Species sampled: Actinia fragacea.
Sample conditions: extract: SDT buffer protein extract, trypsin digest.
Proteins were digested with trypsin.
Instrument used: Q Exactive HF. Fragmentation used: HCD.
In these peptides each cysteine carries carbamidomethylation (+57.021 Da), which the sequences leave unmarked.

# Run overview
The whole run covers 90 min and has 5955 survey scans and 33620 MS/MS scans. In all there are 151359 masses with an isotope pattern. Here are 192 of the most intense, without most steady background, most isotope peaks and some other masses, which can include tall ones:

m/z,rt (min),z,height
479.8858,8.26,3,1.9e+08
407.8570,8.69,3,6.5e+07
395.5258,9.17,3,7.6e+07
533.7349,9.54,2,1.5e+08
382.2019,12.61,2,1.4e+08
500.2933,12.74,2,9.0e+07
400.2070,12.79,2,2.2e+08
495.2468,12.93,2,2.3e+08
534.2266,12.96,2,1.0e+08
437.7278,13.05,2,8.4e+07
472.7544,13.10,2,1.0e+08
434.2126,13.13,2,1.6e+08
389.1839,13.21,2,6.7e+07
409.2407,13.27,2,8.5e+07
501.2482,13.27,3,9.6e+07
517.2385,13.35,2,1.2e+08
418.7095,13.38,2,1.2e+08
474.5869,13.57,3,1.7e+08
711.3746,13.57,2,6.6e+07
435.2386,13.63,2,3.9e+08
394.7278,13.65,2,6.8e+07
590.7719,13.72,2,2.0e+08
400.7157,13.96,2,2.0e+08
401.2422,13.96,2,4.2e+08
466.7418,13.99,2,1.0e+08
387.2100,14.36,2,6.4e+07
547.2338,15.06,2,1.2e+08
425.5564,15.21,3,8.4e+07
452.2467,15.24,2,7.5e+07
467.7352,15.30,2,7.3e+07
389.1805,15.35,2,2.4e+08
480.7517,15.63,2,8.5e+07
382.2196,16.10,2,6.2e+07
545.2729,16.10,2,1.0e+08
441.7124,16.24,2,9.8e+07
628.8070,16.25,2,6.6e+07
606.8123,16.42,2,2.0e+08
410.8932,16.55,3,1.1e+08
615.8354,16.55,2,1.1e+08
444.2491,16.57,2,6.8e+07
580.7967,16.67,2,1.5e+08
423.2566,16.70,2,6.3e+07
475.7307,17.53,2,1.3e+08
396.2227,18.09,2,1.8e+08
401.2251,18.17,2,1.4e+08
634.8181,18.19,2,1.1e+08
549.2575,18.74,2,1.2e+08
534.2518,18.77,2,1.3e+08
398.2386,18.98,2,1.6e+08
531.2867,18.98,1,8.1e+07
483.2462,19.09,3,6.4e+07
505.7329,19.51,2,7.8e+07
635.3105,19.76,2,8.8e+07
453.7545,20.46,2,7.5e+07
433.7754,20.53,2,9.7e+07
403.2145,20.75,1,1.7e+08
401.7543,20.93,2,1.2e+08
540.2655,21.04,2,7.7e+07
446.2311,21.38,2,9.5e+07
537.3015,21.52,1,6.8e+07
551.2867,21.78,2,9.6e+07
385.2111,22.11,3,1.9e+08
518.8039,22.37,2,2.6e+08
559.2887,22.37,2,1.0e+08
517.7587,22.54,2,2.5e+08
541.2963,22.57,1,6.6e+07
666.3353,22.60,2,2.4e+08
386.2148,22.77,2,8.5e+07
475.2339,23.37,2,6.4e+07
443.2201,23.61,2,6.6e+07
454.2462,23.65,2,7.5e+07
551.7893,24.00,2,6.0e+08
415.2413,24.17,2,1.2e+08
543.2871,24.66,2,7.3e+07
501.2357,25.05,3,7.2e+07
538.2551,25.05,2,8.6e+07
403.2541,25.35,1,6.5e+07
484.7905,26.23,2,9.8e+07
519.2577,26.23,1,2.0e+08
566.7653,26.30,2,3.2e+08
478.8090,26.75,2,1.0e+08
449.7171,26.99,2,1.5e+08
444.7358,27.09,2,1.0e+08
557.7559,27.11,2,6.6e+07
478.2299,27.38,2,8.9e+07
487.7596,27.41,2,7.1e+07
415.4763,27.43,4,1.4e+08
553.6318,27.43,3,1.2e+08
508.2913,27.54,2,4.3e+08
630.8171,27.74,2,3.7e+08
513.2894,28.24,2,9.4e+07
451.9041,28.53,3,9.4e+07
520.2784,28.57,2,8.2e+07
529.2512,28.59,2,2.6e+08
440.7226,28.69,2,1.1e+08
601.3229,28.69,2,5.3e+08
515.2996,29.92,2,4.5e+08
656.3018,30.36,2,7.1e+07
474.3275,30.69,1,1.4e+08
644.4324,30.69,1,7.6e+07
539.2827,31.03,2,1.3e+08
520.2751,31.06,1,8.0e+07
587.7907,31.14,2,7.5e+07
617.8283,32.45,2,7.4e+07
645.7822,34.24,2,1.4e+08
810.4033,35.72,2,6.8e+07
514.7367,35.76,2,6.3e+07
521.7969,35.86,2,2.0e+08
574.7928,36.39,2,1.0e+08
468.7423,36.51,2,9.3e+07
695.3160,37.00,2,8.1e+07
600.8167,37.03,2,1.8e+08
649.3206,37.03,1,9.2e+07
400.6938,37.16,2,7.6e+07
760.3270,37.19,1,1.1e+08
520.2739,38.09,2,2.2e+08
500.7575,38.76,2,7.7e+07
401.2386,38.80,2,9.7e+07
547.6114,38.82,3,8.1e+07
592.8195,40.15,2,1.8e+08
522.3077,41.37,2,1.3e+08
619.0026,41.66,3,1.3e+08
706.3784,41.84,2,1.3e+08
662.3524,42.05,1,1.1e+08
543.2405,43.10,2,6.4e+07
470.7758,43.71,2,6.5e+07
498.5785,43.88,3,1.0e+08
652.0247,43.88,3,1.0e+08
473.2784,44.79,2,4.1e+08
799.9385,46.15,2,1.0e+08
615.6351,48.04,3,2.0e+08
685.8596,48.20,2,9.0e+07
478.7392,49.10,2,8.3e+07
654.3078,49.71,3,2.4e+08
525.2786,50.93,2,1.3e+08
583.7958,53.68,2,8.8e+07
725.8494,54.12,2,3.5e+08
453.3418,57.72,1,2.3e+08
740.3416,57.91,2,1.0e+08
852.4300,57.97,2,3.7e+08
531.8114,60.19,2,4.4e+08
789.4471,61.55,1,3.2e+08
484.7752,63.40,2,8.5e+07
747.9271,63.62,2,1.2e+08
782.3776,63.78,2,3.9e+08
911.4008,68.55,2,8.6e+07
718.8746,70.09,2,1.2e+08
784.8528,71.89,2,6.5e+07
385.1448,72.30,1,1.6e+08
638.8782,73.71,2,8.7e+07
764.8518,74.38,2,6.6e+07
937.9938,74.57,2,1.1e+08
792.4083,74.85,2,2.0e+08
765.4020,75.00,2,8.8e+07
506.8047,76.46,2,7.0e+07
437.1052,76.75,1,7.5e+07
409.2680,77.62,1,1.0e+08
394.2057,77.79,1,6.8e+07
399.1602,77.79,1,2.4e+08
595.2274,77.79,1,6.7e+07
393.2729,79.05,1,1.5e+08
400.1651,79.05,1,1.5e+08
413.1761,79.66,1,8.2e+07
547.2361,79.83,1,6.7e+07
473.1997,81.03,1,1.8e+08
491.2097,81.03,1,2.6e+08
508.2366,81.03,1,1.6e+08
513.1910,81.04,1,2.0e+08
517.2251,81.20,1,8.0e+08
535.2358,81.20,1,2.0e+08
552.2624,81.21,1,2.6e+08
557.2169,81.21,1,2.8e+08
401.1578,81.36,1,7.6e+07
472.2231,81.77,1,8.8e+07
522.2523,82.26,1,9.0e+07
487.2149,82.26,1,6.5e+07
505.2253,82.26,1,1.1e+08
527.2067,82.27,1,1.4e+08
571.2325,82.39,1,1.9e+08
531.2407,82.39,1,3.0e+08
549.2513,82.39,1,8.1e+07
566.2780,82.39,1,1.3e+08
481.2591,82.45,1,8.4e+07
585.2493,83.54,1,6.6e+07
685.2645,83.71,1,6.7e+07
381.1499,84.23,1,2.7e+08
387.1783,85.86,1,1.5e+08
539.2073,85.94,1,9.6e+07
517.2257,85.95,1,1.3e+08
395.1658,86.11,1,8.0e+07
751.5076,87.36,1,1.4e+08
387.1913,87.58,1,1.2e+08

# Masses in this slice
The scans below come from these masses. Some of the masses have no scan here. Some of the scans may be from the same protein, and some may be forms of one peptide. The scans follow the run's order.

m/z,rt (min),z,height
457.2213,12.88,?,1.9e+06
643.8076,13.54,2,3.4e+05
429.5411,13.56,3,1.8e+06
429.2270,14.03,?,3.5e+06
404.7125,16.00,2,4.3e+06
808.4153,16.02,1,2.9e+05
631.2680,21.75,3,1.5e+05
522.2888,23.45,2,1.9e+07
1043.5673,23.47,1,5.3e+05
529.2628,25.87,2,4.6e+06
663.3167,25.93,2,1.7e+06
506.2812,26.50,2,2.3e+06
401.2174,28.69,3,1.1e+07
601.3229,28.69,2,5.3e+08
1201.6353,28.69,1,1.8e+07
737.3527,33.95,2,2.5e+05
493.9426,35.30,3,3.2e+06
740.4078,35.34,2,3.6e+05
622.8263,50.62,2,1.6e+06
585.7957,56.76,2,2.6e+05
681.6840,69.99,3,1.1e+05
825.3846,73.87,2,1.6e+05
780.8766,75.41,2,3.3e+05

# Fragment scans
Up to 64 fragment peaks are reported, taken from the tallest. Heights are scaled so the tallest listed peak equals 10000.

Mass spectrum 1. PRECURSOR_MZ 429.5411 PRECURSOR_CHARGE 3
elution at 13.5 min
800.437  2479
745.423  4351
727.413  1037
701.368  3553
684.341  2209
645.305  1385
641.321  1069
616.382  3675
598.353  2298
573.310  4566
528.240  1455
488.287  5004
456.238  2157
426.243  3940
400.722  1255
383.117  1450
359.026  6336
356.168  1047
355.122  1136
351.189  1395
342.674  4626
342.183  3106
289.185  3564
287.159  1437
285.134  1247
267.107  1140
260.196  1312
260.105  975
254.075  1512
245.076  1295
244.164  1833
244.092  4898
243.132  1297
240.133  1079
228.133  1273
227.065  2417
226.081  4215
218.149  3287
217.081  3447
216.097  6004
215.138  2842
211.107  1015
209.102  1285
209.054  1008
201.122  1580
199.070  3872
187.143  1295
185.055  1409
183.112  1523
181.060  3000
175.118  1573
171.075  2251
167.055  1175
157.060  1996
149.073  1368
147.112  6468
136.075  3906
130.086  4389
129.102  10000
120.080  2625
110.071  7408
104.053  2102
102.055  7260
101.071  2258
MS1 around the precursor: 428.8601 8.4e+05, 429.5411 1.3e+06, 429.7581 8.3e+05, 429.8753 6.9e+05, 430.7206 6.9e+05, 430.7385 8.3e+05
What it could be:
- NENEVQFHAAK (firm, 99%)
From: UBX domain-containing protein 1-A-like (LOC116294357, A0A6P8HQG7, Actinia tenebrosa)
Explained peaks:
| m/z | ion |
|---|---|
| 129.102 | y1-H2O |
| 110.071 | immonium H |
| 102.055 | immonium E |
| 147.112 | y1 |
| 216.097 | a2 |
| 244.092 | b2 |
| 342.674 | y6-NH3^2 |
| 573.310 | y5 |
| 130.086 | y1-NH3 |
| 226.081 | b2-H2O |
| 426.243 | y4 |
| 289.185 | y3 |
| 701.368 | y6 |
| 218.149 | y2 |
| 120.080 | immonium F |
| 800.437 | y7 |
| 227.065 | b2-NH3 |
| 101.071 | immonium Q |
| 684.341 | y6-NH3 |
| 456.238 | y8-H2O^2 |
| 201.122 | y2-NH3 |
| 287.159 | y5^2 |
| 351.189 | y6^2 |
| 209.102 | internal HA |
| 228.133 | internal VQ |
| 400.722 | y7^2 |
| 285.134 | internal FH |
| 356.168 | internal FHA |

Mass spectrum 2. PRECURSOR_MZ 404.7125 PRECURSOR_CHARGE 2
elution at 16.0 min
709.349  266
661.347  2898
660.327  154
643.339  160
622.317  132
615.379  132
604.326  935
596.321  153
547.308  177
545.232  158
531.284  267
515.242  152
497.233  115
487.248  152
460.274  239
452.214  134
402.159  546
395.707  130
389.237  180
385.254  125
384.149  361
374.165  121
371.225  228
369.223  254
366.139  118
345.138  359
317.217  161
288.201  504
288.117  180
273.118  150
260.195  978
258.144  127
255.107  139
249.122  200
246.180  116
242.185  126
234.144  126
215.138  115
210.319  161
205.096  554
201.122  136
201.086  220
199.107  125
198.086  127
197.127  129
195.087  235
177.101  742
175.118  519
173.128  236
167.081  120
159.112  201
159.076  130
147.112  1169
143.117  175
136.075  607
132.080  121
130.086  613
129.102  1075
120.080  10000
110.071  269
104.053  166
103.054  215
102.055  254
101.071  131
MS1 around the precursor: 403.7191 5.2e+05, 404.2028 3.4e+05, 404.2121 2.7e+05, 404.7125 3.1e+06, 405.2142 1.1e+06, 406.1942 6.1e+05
What it could be:
- FGGSAEIK (firm, 99%)
From: Ganglioside GM2 activator-like (LOC116307943, A0A6P8J8N3, Actinia tenebrosa)
Explained peaks:
| m/z | ion |
|---|---|
| 120.080 | immonium F |
| 661.347 | y7 |
| 147.112 | y1 |
| 129.102 | y1-H2O |
| 260.195 | y2 |
| 604.326 | y6 |
| 177.101 | a2 |
| 130.086 | y1-NH3 |
| 205.096 | b2 |
| 345.138 | internal GSAE |
| 102.055 | immonium E |
| 460.274 | y4 |
| 371.225 | y3-H2O |
| 201.086 | internal AE |
| 288.117 | internal SAE |
| 389.237 | y3 |
| 547.308 | y5 |
| 643.339 | y7-H2O |
| 273.118 | internal GGSA |
| 159.076 | internal SA |
| 395.707 | precursor-H2O^2 |
| 242.185 | y2-H2O |

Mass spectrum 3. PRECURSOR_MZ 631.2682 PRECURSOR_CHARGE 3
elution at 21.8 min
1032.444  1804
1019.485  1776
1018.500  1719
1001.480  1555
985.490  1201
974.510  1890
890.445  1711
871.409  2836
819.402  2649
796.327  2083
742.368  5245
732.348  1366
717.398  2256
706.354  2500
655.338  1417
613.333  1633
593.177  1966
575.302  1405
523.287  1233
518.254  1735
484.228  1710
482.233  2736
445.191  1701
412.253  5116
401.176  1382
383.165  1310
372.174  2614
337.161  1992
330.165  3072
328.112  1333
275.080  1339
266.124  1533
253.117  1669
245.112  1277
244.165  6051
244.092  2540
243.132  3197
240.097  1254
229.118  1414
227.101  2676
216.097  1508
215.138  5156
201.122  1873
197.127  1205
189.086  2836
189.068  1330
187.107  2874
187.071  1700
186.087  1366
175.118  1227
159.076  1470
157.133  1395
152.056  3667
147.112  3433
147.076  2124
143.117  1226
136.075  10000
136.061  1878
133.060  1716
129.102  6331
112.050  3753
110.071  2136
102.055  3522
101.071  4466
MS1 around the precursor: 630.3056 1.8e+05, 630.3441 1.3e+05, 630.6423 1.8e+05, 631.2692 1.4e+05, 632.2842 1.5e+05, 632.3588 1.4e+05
What it could be:
- NCTCGLADQESDQPAPK selected as M+1 (firm, 99%)
From: Anamorsin homolog (LOC116298663, A0A6P8ICY0, Actinia tenebrosa)
Explained peaks:
| m/z | ion |
|---|---|
| 129.102 | y1-H2O |
| 244.165 | y2 |
| 742.368 | y7 |
| 412.253 | y4 |
| 101.071 | immonium Q |
| 102.055 | immonium E |
| 147.112 | y1 |
| 871.409 | y8 |
| 593.177 | b5 |
| 655.338 | y6 |
| 275.080 | b2 |
| 523.287 | y5-NH3 |

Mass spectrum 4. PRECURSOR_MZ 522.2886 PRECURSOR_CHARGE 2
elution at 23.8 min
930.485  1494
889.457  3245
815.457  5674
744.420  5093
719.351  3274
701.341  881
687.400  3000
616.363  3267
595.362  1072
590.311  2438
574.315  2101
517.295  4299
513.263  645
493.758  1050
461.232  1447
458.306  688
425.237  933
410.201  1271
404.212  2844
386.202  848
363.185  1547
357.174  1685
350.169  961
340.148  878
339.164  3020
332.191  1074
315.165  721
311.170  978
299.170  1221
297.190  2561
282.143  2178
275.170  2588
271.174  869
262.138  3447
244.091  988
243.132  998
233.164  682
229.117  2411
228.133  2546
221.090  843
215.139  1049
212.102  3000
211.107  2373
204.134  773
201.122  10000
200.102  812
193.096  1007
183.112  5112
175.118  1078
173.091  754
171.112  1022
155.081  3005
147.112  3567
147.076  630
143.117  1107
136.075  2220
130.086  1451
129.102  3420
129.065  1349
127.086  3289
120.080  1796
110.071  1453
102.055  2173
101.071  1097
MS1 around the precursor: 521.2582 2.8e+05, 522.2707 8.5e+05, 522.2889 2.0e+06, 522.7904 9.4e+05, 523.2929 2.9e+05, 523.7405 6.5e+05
What it could be:
- EVAGAVIEGAK (firm, 99%)
From: DELTA-actitoxin-Afr1b (P0DUW8, Actinia fragacea)
Explained peaks:
| m/z | ion |
|---|---|
| 201.122 | a2 |
| 815.457 | y9 |
| 744.420 | y8 |
| 517.295 | y5 |
| 147.112 | y1 |
| 129.102 | y1-H2O |
| 616.363 | y6 |
| 339.164 | b4-H2O |
| 687.400 | y7 |
| 404.212 | y4 |
| 275.170 | y3 |
| 228.133 | internal VAG |
| 229.117 | b2 |
| 211.107 | b2-H2O |
| 282.143 | b3-H2O |
| 102.055 | a1 |
| 357.174 | b4 |
| 130.086 | y1-NH3 |
| 129.065 | internal AG |
| 410.201 | b5-H2O |
| 299.170 | internal VAGA |
| 143.117 | internal VA-CO |
| 101.071 | internal AG-CO |
| 215.139 | internal IE-CO |
| 171.112 | internal VA |
| 243.132 | internal IE |
| 386.202 | y4-H2O |
| 200.102 | internal AGA |

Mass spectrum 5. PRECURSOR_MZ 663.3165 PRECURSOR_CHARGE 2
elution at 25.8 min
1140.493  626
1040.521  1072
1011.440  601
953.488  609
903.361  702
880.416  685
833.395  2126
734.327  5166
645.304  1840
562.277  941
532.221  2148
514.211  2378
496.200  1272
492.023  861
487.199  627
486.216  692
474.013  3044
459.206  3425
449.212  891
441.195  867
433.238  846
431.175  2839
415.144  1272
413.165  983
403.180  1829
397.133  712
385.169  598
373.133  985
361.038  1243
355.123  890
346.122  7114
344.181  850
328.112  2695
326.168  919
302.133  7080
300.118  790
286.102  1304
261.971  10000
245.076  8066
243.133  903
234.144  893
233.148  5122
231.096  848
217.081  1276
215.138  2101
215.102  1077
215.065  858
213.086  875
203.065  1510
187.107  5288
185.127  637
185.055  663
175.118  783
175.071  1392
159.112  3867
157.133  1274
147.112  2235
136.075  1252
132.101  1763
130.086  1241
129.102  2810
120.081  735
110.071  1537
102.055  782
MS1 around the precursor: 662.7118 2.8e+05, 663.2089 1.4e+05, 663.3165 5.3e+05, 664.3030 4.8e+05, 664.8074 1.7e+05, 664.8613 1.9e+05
What it could be:
- [+42.0106]-GDASATKDDYLK (tentative, 45%)
- anything else (tentative, 55%)
From: Leucine-rich repeat-containing protein 34-like (LOC116298055, A0A6P8I0Y5, Actinia tenebrosa), if the peptide is right
Explained peaks:
| m/z | ion |
|---|---|
| 129.102 | y1-H2O |
| 147.112 | y1 |
| 286.102 | b3 |
| 136.075 | immonium Y |
| 130.086 | y1-NH3 |
| 1040.521 | y9 |
| 373.133 | b4 |
| 355.123 | b4-H2O |
| 215.065 | b2 |
| 903.361 | b9 |
| 953.488 | y8 |

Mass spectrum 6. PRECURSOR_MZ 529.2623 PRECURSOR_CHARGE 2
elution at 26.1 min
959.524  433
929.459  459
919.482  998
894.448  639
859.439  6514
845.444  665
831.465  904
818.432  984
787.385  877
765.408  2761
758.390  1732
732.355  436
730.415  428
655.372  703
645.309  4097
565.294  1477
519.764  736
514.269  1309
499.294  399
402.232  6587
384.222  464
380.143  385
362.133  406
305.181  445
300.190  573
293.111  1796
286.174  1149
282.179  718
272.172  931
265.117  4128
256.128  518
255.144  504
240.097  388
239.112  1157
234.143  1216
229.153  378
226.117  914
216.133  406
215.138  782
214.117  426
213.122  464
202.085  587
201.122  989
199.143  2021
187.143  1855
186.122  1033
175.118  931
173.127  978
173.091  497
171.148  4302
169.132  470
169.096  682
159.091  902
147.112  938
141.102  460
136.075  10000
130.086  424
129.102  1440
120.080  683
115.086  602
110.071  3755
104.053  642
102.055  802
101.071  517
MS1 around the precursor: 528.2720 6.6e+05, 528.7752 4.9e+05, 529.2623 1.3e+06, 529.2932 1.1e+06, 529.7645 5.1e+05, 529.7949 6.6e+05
What it could be:
- YESLYPASK (firm, 99%)
From: Uncharacterized protein LOC116292208 isoform X1 (LOC116292208, A0A6P8HRL9, Actinia tenebrosa)
Explained peaks:
| m/z | ion |
|---|---|
| 136.075 | immonium Y |
| 402.232 | y4 |
| 265.117 | a2 |
| 765.408 | y7 |
| 293.111 | b2 |
| 565.294 | y5 |
| 129.102 | y1-H2O |
| 234.143 | y2 |
| 147.112 | y1 |
| 102.055 | immonium E |
| 894.448 | y8 |
| 256.128 | internal PAS |
| 384.222 | y4-H2O |
| 305.181 | y3 |
| 130.086 | y1-NH3 |
| 216.133 | y2-H2O |
| 362.133 | b3-H2O |
| 380.143 | b3 |

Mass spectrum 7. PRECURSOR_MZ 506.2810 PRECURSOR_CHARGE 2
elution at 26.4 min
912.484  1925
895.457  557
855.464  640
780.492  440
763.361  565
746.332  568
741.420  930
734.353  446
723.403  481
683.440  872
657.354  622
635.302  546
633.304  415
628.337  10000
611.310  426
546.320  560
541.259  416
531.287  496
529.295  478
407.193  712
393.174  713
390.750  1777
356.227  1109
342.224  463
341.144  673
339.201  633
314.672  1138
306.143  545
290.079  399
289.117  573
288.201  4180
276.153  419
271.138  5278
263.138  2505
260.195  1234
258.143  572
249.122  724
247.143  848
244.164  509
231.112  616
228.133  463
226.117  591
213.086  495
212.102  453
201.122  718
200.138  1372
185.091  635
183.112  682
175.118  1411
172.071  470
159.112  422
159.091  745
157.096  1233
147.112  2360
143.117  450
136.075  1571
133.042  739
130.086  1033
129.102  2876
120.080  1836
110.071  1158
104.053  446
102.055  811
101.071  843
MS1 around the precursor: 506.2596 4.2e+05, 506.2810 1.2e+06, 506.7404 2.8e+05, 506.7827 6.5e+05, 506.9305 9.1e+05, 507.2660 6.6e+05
What it could be:
- VGNLPQDIR (firm, 99%)
From: Serine/arginine-rich splicing factor 1B-like (LOC116287873, A0A6P8HD20, Actinia tenebrosa)
Explained peaks:
| m/z | ion |
|---|---|
| 628.337 | y5 |
| 271.138 | b3 |
| 288.201 | y2 |
| 129.102 | a2 |
| 912.484 | y8 |
| 175.118 | y1 |
| 200.138 | internal NL-CO |
| 157.096 | b2 |
| 314.672 | y5^2 |
| 741.420 | y6 |
| 101.071 | immonium Q |
| 341.144 | internal PQD |
| 855.464 | y7 |
| 339.201 | internal LPQ |
| 226.117 | internal PQ |
| 895.457 | y8-NH3 |
| 531.287 | y4 |
| 172.071 | internal GN |
| 228.133 | internal NL |
| 611.310 | y5-NH3 |

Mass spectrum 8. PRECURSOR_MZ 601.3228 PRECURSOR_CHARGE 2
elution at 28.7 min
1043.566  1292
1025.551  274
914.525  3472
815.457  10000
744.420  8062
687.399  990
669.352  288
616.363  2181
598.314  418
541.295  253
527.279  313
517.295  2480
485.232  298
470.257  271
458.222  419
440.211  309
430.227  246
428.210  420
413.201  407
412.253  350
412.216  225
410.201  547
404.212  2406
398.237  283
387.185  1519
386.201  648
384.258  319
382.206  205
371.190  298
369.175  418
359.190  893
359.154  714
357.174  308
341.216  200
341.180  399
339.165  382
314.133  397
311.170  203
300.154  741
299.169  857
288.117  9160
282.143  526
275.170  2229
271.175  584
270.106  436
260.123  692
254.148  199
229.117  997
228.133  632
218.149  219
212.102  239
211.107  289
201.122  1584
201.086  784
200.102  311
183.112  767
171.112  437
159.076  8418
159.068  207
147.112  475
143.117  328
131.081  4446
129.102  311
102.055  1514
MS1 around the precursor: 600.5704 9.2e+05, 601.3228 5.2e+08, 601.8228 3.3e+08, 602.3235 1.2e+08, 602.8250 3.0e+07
Relative to scan 4, the neutral mass is about 158.07 Da heavier. Shared peaks include scan 4's y1, y3, y4, y5, y6, y7, y8 and y9. Shifted by that mass: that scan's b2 to 387.185 (b4 here).
What it could be:
- SAEVAGAVIEGAK (firm, 99%)
From: DELTA-actitoxin-Afr1b (P0DUW8, Actinia fragacea)
Explained peaks:
| m/z | ion |
|---|---|
| 815.457 | y9 |
| 288.117 | b3 |
| 159.076 | b2 |
| 744.420 | y8 |
| 131.081 | a2 |
| 914.525 | y10 |
| 517.295 | y5 |
| 404.212 | y4 |
| 275.170 | y3 |
| 616.363 | y6 |
| 201.122 | y2-NH3 |
| 387.185 | b4 |
| 102.055 | immonium E |
| 1043.566 | y11 |
| 229.117 | internal EV |
| 687.399 | y7 |
| 359.190 | a4 |
| 299.169 | internal VAGA |
| 201.086 | internal AE |
| 300.154 | internal AEV |
| 260.123 | a3 |
| 386.201 | y4-H2O |
| 228.133 | internal VAG |
| 282.143 | internal AEV-H2O |
| 147.112 | y1 |
| 171.112 | internal VA |
| 270.106 | b3-H2O |
| 458.222 | b5 |
| 369.175 | b4-H2O |
| 143.117 | internal VA-CO |
| 200.102 | internal AGA |
| 129.102 | y1-H2O |
| 440.211 | b5-H2O |
| 357.174 | internal EVAG |
| 371.190 | internal AEVA |
| 211.107 | internal EV-H2O |
| 1025.551 | y11-H2O |
| 430.227 | a5 |
| 218.149 | y2 |
| 341.216 | internal GAVI |

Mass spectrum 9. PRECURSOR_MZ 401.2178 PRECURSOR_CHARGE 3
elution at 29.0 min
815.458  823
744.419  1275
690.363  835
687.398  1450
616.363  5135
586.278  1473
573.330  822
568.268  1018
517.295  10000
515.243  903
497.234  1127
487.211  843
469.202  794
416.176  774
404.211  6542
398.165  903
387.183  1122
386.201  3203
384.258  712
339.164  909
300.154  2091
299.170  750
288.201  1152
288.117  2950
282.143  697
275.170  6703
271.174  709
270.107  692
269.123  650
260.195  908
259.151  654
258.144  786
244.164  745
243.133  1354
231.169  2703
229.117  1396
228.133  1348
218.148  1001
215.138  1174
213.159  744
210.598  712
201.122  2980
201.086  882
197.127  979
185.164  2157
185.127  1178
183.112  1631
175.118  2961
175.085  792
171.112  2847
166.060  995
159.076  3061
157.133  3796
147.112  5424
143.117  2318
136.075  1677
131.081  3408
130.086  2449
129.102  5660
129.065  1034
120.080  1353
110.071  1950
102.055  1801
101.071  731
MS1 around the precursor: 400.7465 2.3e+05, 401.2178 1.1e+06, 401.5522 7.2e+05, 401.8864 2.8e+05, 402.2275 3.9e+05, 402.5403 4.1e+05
Same neutral mass as scan 8, in a different charge state and at about the same time. Shared peaks include that scan's y2, y3, y4, y5, y6, y7, y8 and y9.
What it could be:
- SAEVAGAVIEGAK (firm, 99%)
From: DELTA-actitoxin-Afr1b (P0DUW8, Actinia fragacea)
Explained peaks:
| m/z | ion |
|---|---|
| 517.295 | y5 |
| 275.170 | y3 |
| 404.211 | y4 |
| 129.102 | y1-H2O |
| 147.112 | y1 |
| 616.363 | y6 |
| 131.081 | a2 |
| 386.201 | y4-H2O |
| 159.076 | b2 |
| 201.122 | y2-NH3 |
| 288.117 | b3 |
| 171.112 | internal VA |
| 130.086 | y1-NH3 |
| 143.117 | internal VA-CO |
| 185.164 | internal VI-CO |
| 300.154 | internal AEV |
| 102.055 | immonium E |
| 586.278 | b7 |
| 687.398 | y7 |
| 229.117 | internal EV |
| 243.133 | internal IE |
| 228.133 | internal VAG |
| 744.419 | y8 |
| 215.138 | internal IE-CO |
| 497.234 | b6-H2O |
| 387.183 | b4 |
| 129.065 | internal AG |
| 568.268 | b7-H2O |
| 218.148 | y2 |
| 515.243 | b6 |
| 201.086 | internal AE |
| 815.458 | y9 |
| 258.144 | y3-NH3 |
| 299.170 | internal VAGA |
| 213.159 | internal VI |
| 101.071 | internal AG-CO |
| 282.143 | internal AEV-H2O |
| 270.107 | b3-H2O |
| 259.151 | y5^2 |

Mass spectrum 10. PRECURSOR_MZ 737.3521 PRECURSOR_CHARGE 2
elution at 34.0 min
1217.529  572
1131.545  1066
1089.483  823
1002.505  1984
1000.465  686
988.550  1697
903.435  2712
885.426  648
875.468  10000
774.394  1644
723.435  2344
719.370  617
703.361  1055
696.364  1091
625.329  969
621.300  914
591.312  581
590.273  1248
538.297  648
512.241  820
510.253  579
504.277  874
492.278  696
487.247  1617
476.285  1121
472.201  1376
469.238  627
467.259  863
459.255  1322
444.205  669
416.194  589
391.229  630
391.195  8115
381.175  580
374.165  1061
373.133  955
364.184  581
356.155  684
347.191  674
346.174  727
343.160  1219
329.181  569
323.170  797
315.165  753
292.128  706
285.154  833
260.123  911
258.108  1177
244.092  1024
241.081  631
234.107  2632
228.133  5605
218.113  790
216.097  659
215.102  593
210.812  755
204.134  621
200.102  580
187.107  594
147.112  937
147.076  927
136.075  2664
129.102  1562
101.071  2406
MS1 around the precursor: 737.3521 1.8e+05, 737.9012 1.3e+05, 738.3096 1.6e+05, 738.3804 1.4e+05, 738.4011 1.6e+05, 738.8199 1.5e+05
What it could be:
- VDQEVEALEQEGK (firm, 99%)
From: Deoxyuridine 5'-triphosphate nucleotidohydrolase (LOC116296262, A0A6P8HUM0, Actinia tenebrosa)
Explained peaks:
| m/z | ion |
|---|---|
| 903.435 | y8 |
| 101.071 | immonium Q |
| 1002.505 | y9 |
| 774.394 | y7 |
| 129.102 | y1-H2O |
| 472.201 | b4 |
| 590.273 | y5 |
| 343.160 | b3 |
| 1131.545 | y10 |
| 703.361 | y6 |
| 373.133 | internal DQE |
| 147.112 | y1 |
| 621.300 | y11-H2O^2 |
| 315.165 | a3 |
| 444.205 | y4-NH3 |
| 885.426 | y8-H2O |
| 204.134 | y2 |
| 187.107 | a2 |
| 215.102 | b2 |

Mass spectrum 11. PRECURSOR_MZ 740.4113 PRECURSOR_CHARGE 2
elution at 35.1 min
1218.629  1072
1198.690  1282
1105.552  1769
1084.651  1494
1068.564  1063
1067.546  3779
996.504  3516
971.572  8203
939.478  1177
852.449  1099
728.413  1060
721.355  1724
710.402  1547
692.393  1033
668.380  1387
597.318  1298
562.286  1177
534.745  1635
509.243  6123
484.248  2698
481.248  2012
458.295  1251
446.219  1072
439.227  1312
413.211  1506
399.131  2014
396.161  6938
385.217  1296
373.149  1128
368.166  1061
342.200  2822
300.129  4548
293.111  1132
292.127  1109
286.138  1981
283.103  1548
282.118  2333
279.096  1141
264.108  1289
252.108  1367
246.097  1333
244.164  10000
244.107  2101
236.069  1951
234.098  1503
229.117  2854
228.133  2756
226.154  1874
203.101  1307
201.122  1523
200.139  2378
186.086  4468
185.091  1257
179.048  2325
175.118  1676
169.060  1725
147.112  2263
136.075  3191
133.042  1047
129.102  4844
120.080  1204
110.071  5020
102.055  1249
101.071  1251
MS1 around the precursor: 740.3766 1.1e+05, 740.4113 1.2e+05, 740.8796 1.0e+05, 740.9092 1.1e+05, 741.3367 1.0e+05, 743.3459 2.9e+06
What it could be:
- GSHNLPTTTITLPK (firm, 99%)
From: Ganglioside GM2 activator-like (LOC116307943, A0A6P8J8N3, Actinia tenebrosa)
Explained peaks:
| m/z | ion |
|---|---|
| 244.164 | y2 |
| 971.572 | y9 |
| 396.161 | b4 |
| 509.243 | b5 |
| 110.071 | immonium H |
| 129.102 | y1-H2O |
| 282.118 | b3 |
| 147.112 | y1 |
| 481.248 | a5 |
| 226.154 | y2-H2O |
| 1105.552 | b11-H2O |
| 1084.651 | y10 |
| 668.380 | y12^2 |
| 264.108 | b3-H2O |
| 1198.690 | y11 |
| 458.295 | y4 |
| 562.286 | b11^2 |
| 446.219 | b9-H2O^2 |
| 368.166 | a4 |

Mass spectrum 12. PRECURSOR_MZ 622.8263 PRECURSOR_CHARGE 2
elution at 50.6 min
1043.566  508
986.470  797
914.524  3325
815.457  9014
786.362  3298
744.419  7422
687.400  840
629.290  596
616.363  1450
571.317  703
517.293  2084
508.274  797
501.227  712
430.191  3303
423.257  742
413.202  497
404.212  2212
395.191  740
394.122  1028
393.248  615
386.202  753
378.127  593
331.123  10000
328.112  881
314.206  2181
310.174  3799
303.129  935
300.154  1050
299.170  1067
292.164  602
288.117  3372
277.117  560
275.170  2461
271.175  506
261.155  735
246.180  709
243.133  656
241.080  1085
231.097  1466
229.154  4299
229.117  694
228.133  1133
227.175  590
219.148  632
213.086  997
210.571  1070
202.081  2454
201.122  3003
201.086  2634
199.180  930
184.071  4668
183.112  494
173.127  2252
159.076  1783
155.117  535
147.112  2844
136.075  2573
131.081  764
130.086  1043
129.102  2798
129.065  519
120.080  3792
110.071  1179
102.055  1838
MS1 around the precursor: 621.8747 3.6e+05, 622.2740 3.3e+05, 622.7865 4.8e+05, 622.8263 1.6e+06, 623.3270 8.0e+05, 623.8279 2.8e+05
Compared with scan 9, this peptide measures about 43.01 Da heavier. Recurring here: scan 9's y1, y3, y4, y5, y6, y7, y8 and y9. Shifted by that mass: scan 9's b2 to 202.081, b3 to 331.123, b4 to 430.191, b7 to 629.290.
What it could be:
- [+43.0058]-SAEVAGAVIEGAK (good, 90%)
From: DELTA-actitoxin-Afr1b (P0DUW8, Actinia fragacea)
Explained peaks:
| m/z | ion |
|---|---|
| 331.123 | b3 |
| 815.457 | y9 |
| 744.419 | y8 |
| 184.071 | b2-H2O |
| 914.524 | y10 |
| 430.191 | b4 |
| 201.122 | y2-NH3 |
| 147.112 | y1 |
| 129.102 | y1-H2O |
| 201.086 | internal AE |
| 275.170 | y3 |
| 202.081 | b2 |
| 404.212 | y4 |
| 517.293 | y5 |
| 102.055 | immonium E |
| 616.363 | y6 |
| 228.133 | internal VAG |
| 299.170 | internal VAGA |
| 300.154 | internal AEV |
| 130.086 | y1-NH3 |
| 303.129 | a3 |
| 687.400 | y7 |
| 386.202 | y4-H2O |
| 501.227 | b5 |
| 229.117 | internal EV |
| 243.133 | internal IE |
| 629.290 | b7 |
| 129.065 | internal AG |
| 1043.566 | y11 |

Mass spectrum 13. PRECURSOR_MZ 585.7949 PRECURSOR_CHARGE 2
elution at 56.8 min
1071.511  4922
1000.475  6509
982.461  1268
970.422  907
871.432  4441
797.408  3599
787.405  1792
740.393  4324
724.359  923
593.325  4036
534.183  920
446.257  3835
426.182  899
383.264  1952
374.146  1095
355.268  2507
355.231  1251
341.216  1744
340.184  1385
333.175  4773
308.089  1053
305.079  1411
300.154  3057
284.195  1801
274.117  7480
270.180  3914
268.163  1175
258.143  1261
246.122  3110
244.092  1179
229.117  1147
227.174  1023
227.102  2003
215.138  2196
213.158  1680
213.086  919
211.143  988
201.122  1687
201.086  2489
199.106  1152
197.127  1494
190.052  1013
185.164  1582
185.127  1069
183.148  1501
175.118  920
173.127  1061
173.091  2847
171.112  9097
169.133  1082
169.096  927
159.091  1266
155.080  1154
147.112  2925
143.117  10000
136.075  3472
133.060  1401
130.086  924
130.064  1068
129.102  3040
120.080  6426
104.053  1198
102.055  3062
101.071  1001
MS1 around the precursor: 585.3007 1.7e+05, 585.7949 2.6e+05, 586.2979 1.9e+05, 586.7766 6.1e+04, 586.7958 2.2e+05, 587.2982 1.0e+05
What it could be:
- VAEMFFLGEK (firm, 99%)
From: Uncharacterized protein LOC116292208 isoform X1 (LOC116292208, A0A6P8HRL9, Actinia tenebrosa)
Explained peaks:
| m/z | ion |
|---|---|
| 143.117 | a2 |
| 171.112 | b2 |
| 1000.475 | y8 |
| 120.080 | immonium F |
| 1071.511 | y9 |
| 333.175 | y3 |
| 871.432 | y7 |
| 740.393 | y6 |
| 593.325 | y5 |
| 446.257 | y4 |
| 102.055 | immonium E |
| 300.154 | b3 |
| 129.102 | y1-H2O |
| 147.112 | y1 |
| 173.091 | internal AE-CO |
| 201.086 | internal AE |
| 982.461 | y8-H2O |
| 258.143 | y2-H2O |
| 104.053 | immonium M |
| 130.086 | y1-NH3 |
| 426.182 | internal MFF |

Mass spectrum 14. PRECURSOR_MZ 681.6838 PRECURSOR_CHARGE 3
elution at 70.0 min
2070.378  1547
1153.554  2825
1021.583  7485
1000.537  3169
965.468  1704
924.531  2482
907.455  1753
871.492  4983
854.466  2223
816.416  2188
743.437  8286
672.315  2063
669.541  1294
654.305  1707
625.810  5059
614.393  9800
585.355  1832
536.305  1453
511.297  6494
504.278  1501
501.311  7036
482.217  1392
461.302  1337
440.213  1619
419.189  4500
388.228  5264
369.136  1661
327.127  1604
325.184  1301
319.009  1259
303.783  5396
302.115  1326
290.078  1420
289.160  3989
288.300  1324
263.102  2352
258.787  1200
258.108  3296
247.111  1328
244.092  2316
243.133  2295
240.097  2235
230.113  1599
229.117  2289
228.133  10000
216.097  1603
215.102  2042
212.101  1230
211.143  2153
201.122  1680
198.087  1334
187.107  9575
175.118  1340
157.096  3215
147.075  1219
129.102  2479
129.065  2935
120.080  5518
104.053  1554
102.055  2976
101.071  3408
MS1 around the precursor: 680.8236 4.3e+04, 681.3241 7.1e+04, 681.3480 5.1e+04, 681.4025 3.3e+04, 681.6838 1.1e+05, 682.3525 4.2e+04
What it could be:
- VDLENTLEQEQELLVNR selected as M+1 (firm, 99%)
From: Coiled-coil domain-containing protein 6-like isoform X1 (LOC116288237, A0A6P8H624, Actinia tenebrosa)
Explained peaks:
| m/z | ion |
|---|---|
| 614.393 | y5 |
| 187.107 | a2 |
| 743.437 | y6 |
| 501.311 | y4 |
| 388.228 | y3 |
| 871.492 | y7 |
| 289.160 | y2 |
| 101.071 | immonium Q |
| 1000.537 | y8 |
| 102.055 | immonium E |
| 854.466 | y7-NH3 |
| 672.315 | b6 |
| 215.102 | b2 |
| 654.305 | b6-H2O |
| 175.118 | y1 |

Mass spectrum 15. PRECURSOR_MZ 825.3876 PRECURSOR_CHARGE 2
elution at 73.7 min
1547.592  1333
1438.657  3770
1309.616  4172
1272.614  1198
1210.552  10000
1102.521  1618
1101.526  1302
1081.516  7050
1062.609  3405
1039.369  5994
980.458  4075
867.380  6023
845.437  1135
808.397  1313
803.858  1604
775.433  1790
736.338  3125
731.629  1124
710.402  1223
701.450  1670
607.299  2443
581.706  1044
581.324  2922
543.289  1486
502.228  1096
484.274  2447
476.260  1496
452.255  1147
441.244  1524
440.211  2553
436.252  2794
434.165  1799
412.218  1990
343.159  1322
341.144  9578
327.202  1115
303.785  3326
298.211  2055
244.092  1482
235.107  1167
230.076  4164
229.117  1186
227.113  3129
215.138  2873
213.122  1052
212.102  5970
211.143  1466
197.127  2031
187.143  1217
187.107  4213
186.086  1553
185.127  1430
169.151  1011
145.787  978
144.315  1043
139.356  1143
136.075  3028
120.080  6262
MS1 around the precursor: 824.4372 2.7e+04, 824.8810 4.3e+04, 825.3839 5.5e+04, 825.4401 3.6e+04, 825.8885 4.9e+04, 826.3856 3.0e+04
What it could be:
- PNEVETLMEMGFPR (firm, 99%)
From: UBX domain-containing protein 1-A-like (LOC116294357, A0A6P8HQG7, Actinia tenebrosa)
Explained peaks:
| m/z | ion |
|---|---|
| 1210.552 | y10 |
| 341.144 | b3 |
| 1081.516 | y9 |
| 120.080 | immonium F |
| 867.380 | y7 |
| 212.102 | b2 |
| 1309.616 | y11 |
| 980.458 | y8 |
| 1438.657 | y12 |
| 736.338 | y6 |
| 215.138 | internal TL |
| 440.211 | b4 |
| 607.299 | y5 |
| 197.127 | internal TL-H2O |
| 412.218 | a4 |
| 476.260 | y4 |
| 244.092 | internal NE |
| 343.159 | internal NEV |
| 187.143 | internal TL-CO |
| 229.117 | internal EV |

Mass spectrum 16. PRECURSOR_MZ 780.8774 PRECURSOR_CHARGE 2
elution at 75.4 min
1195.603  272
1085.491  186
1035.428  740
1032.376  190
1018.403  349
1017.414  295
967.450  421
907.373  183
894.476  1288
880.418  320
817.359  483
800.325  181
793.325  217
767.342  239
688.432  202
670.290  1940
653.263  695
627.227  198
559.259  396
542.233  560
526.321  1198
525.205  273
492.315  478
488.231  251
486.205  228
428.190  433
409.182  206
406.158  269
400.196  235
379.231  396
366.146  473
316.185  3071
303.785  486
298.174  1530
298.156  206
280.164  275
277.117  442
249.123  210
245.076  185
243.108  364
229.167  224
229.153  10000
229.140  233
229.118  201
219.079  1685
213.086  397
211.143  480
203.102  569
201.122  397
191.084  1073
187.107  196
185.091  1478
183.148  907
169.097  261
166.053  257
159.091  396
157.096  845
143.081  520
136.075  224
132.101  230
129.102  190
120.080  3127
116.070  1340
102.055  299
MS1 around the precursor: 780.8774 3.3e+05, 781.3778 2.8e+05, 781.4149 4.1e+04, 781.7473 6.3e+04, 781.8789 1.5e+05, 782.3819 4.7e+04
What it could be:
- SMFPSGWNQPISPL (firm, 99%)
From: Uncharacterized protein LOC116292208 isoform X1 (LOC116292208, A0A6P8HRL9, Actinia tenebrosa)
Explained peaks:
| m/z | ion |
|---|---|
| 229.153 | y2 |
| 120.080 | immonium F |
| 316.185 | y3 |
| 670.290 | internal PSGWNQ |
| 219.079 | b2 |
| 298.174 | y3-H2O |
| 185.091 | internal PS |
| 526.321 | y5 |
| 191.084 | a2 |
| 157.096 | internal PS-CO |
| 1035.428 | b9 |
| 542.233 | internal PSGWN |
| 211.143 | y2-H2O |
| 366.146 | b3 |
| 428.190 | internal PSGW |
| 201.122 | internal IS |
| 159.091 | immonium W |
| 243.108 | internal NQ |
| 1018.403 | b9-NH3 |
| 1017.414 | b9-H2O |
| 1195.603 | y11 |
| 132.101 | y1 |
| 486.205 | internal GWNQ |
| 793.325 | b7 |
| 907.373 | b8 |

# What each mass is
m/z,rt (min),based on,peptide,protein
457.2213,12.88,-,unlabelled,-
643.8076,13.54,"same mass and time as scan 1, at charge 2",NENEVQFHAAK,UBX domain-containing protein 1-A-like (A0A6P8HQG7)
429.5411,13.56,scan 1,NENEVQFHAAK,UBX domain-containing protein 1-A-like (A0A6P8HQG7)
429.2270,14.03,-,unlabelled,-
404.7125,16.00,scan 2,FGGSAEIK,Ganglioside GM2 activator-like (A0A6P8J8N3)
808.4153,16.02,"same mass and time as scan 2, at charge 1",FGGSAEIK,Ganglioside GM2 activator-like (A0A6P8J8N3)
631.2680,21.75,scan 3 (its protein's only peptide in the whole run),NCTCGLADQESDQPAPK selected as M+1,Anamorsin homolog (A0A6P8ICY0) (rests on one peptide)
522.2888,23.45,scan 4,EVAGAVIEGAK,DELTA-actitoxin-Afr1b (P0DUW8)
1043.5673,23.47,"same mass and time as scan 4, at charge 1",EVAGAVIEGAK,DELTA-actitoxin-Afr1b (P0DUW8)
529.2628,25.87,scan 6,YESLYPASK,Uncharacterized protein LOC116292208 isoform X1 (A0A6P8HRL9)
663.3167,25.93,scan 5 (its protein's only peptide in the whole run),[+42.0106]-GDASATKDDYLK (only a guess),"Leucine-rich repeat-containing protein 34-like (A0A6P8I0Y5), if the peptide is right (rests on one peptide)"
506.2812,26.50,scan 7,VGNLPQDIR,Serine/arginine-rich splicing factor 1B-like (A0A6P8HD20)
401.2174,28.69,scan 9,SAEVAGAVIEGAK,DELTA-actitoxin-Afr1b (P0DUW8)
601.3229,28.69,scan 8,SAEVAGAVIEGAK,DELTA-actitoxin-Afr1b (P0DUW8)
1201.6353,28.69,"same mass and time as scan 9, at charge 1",SAEVAGAVIEGAK,DELTA-actitoxin-Afr1b (P0DUW8)
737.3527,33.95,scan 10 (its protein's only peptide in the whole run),VDQEVEALEQEGK,Deoxyuridine 5'-triphosphate nucleotidohydrolase (A0A6P8HUM0) (rests on one peptide)
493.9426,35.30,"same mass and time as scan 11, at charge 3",GSHNLPTTTITLPK,Ganglioside GM2 activator-like (A0A6P8J8N3)
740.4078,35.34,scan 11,GSHNLPTTTITLPK,Ganglioside GM2 activator-like (A0A6P8J8N3)
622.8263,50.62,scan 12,[+43.0058]-SAEVAGAVIEGAK,DELTA-actitoxin-Afr1b (P0DUW8)
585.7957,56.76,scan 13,VAEMFFLGEK,Uncharacterized protein LOC116292208 isoform X1 (A0A6P8HRL9)
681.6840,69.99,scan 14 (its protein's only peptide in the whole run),VDLENTLEQEQELLVNR selected as M+1,Coiled-coil domain-containing protein 6-like isoform X1 (A0A6P8H624) (rests on one peptide)
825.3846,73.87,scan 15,PNEVETLMEMGFPR,UBX domain-containing protein 1-A-like (A0A6P8HQG7)
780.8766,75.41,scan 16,SMFPSGWNQPISPL,Uncharacterized protein LOC116292208 isoform X1 (A0A6P8HRL9)

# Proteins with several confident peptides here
- Scans 1 and 15: 2 peptides of UBX domain-containing protein 1-A-like (LOC116294357, A0A6P8HQG7, Actinia tenebrosa). These scans cover residues 2-15 and 124-134 of its 355 residues.
- Scans 2 and 11: 2 peptides of Ganglioside GM2 activator-like (LOC116307943, A0A6P8J8N3, Actinia tenebrosa). These scans cover residues 54-61 and 122-135 of its 172 residues.
- Scans 4, 8, 9 and 12: 2 peptides of DELTA-actitoxin-Afr1b (P0DUW8, Actinia fragacea). These scans cover residues 1-13 of its 20 residues.
- Scans 6, 13 and 16: 3 peptides of Uncharacterized protein LOC116292208 isoform X1 (LOC116292208, A0A6P8HRL9, Actinia tenebrosa). These scans cover residues 841-850, 927-935 and 954-967 of its 972 residues.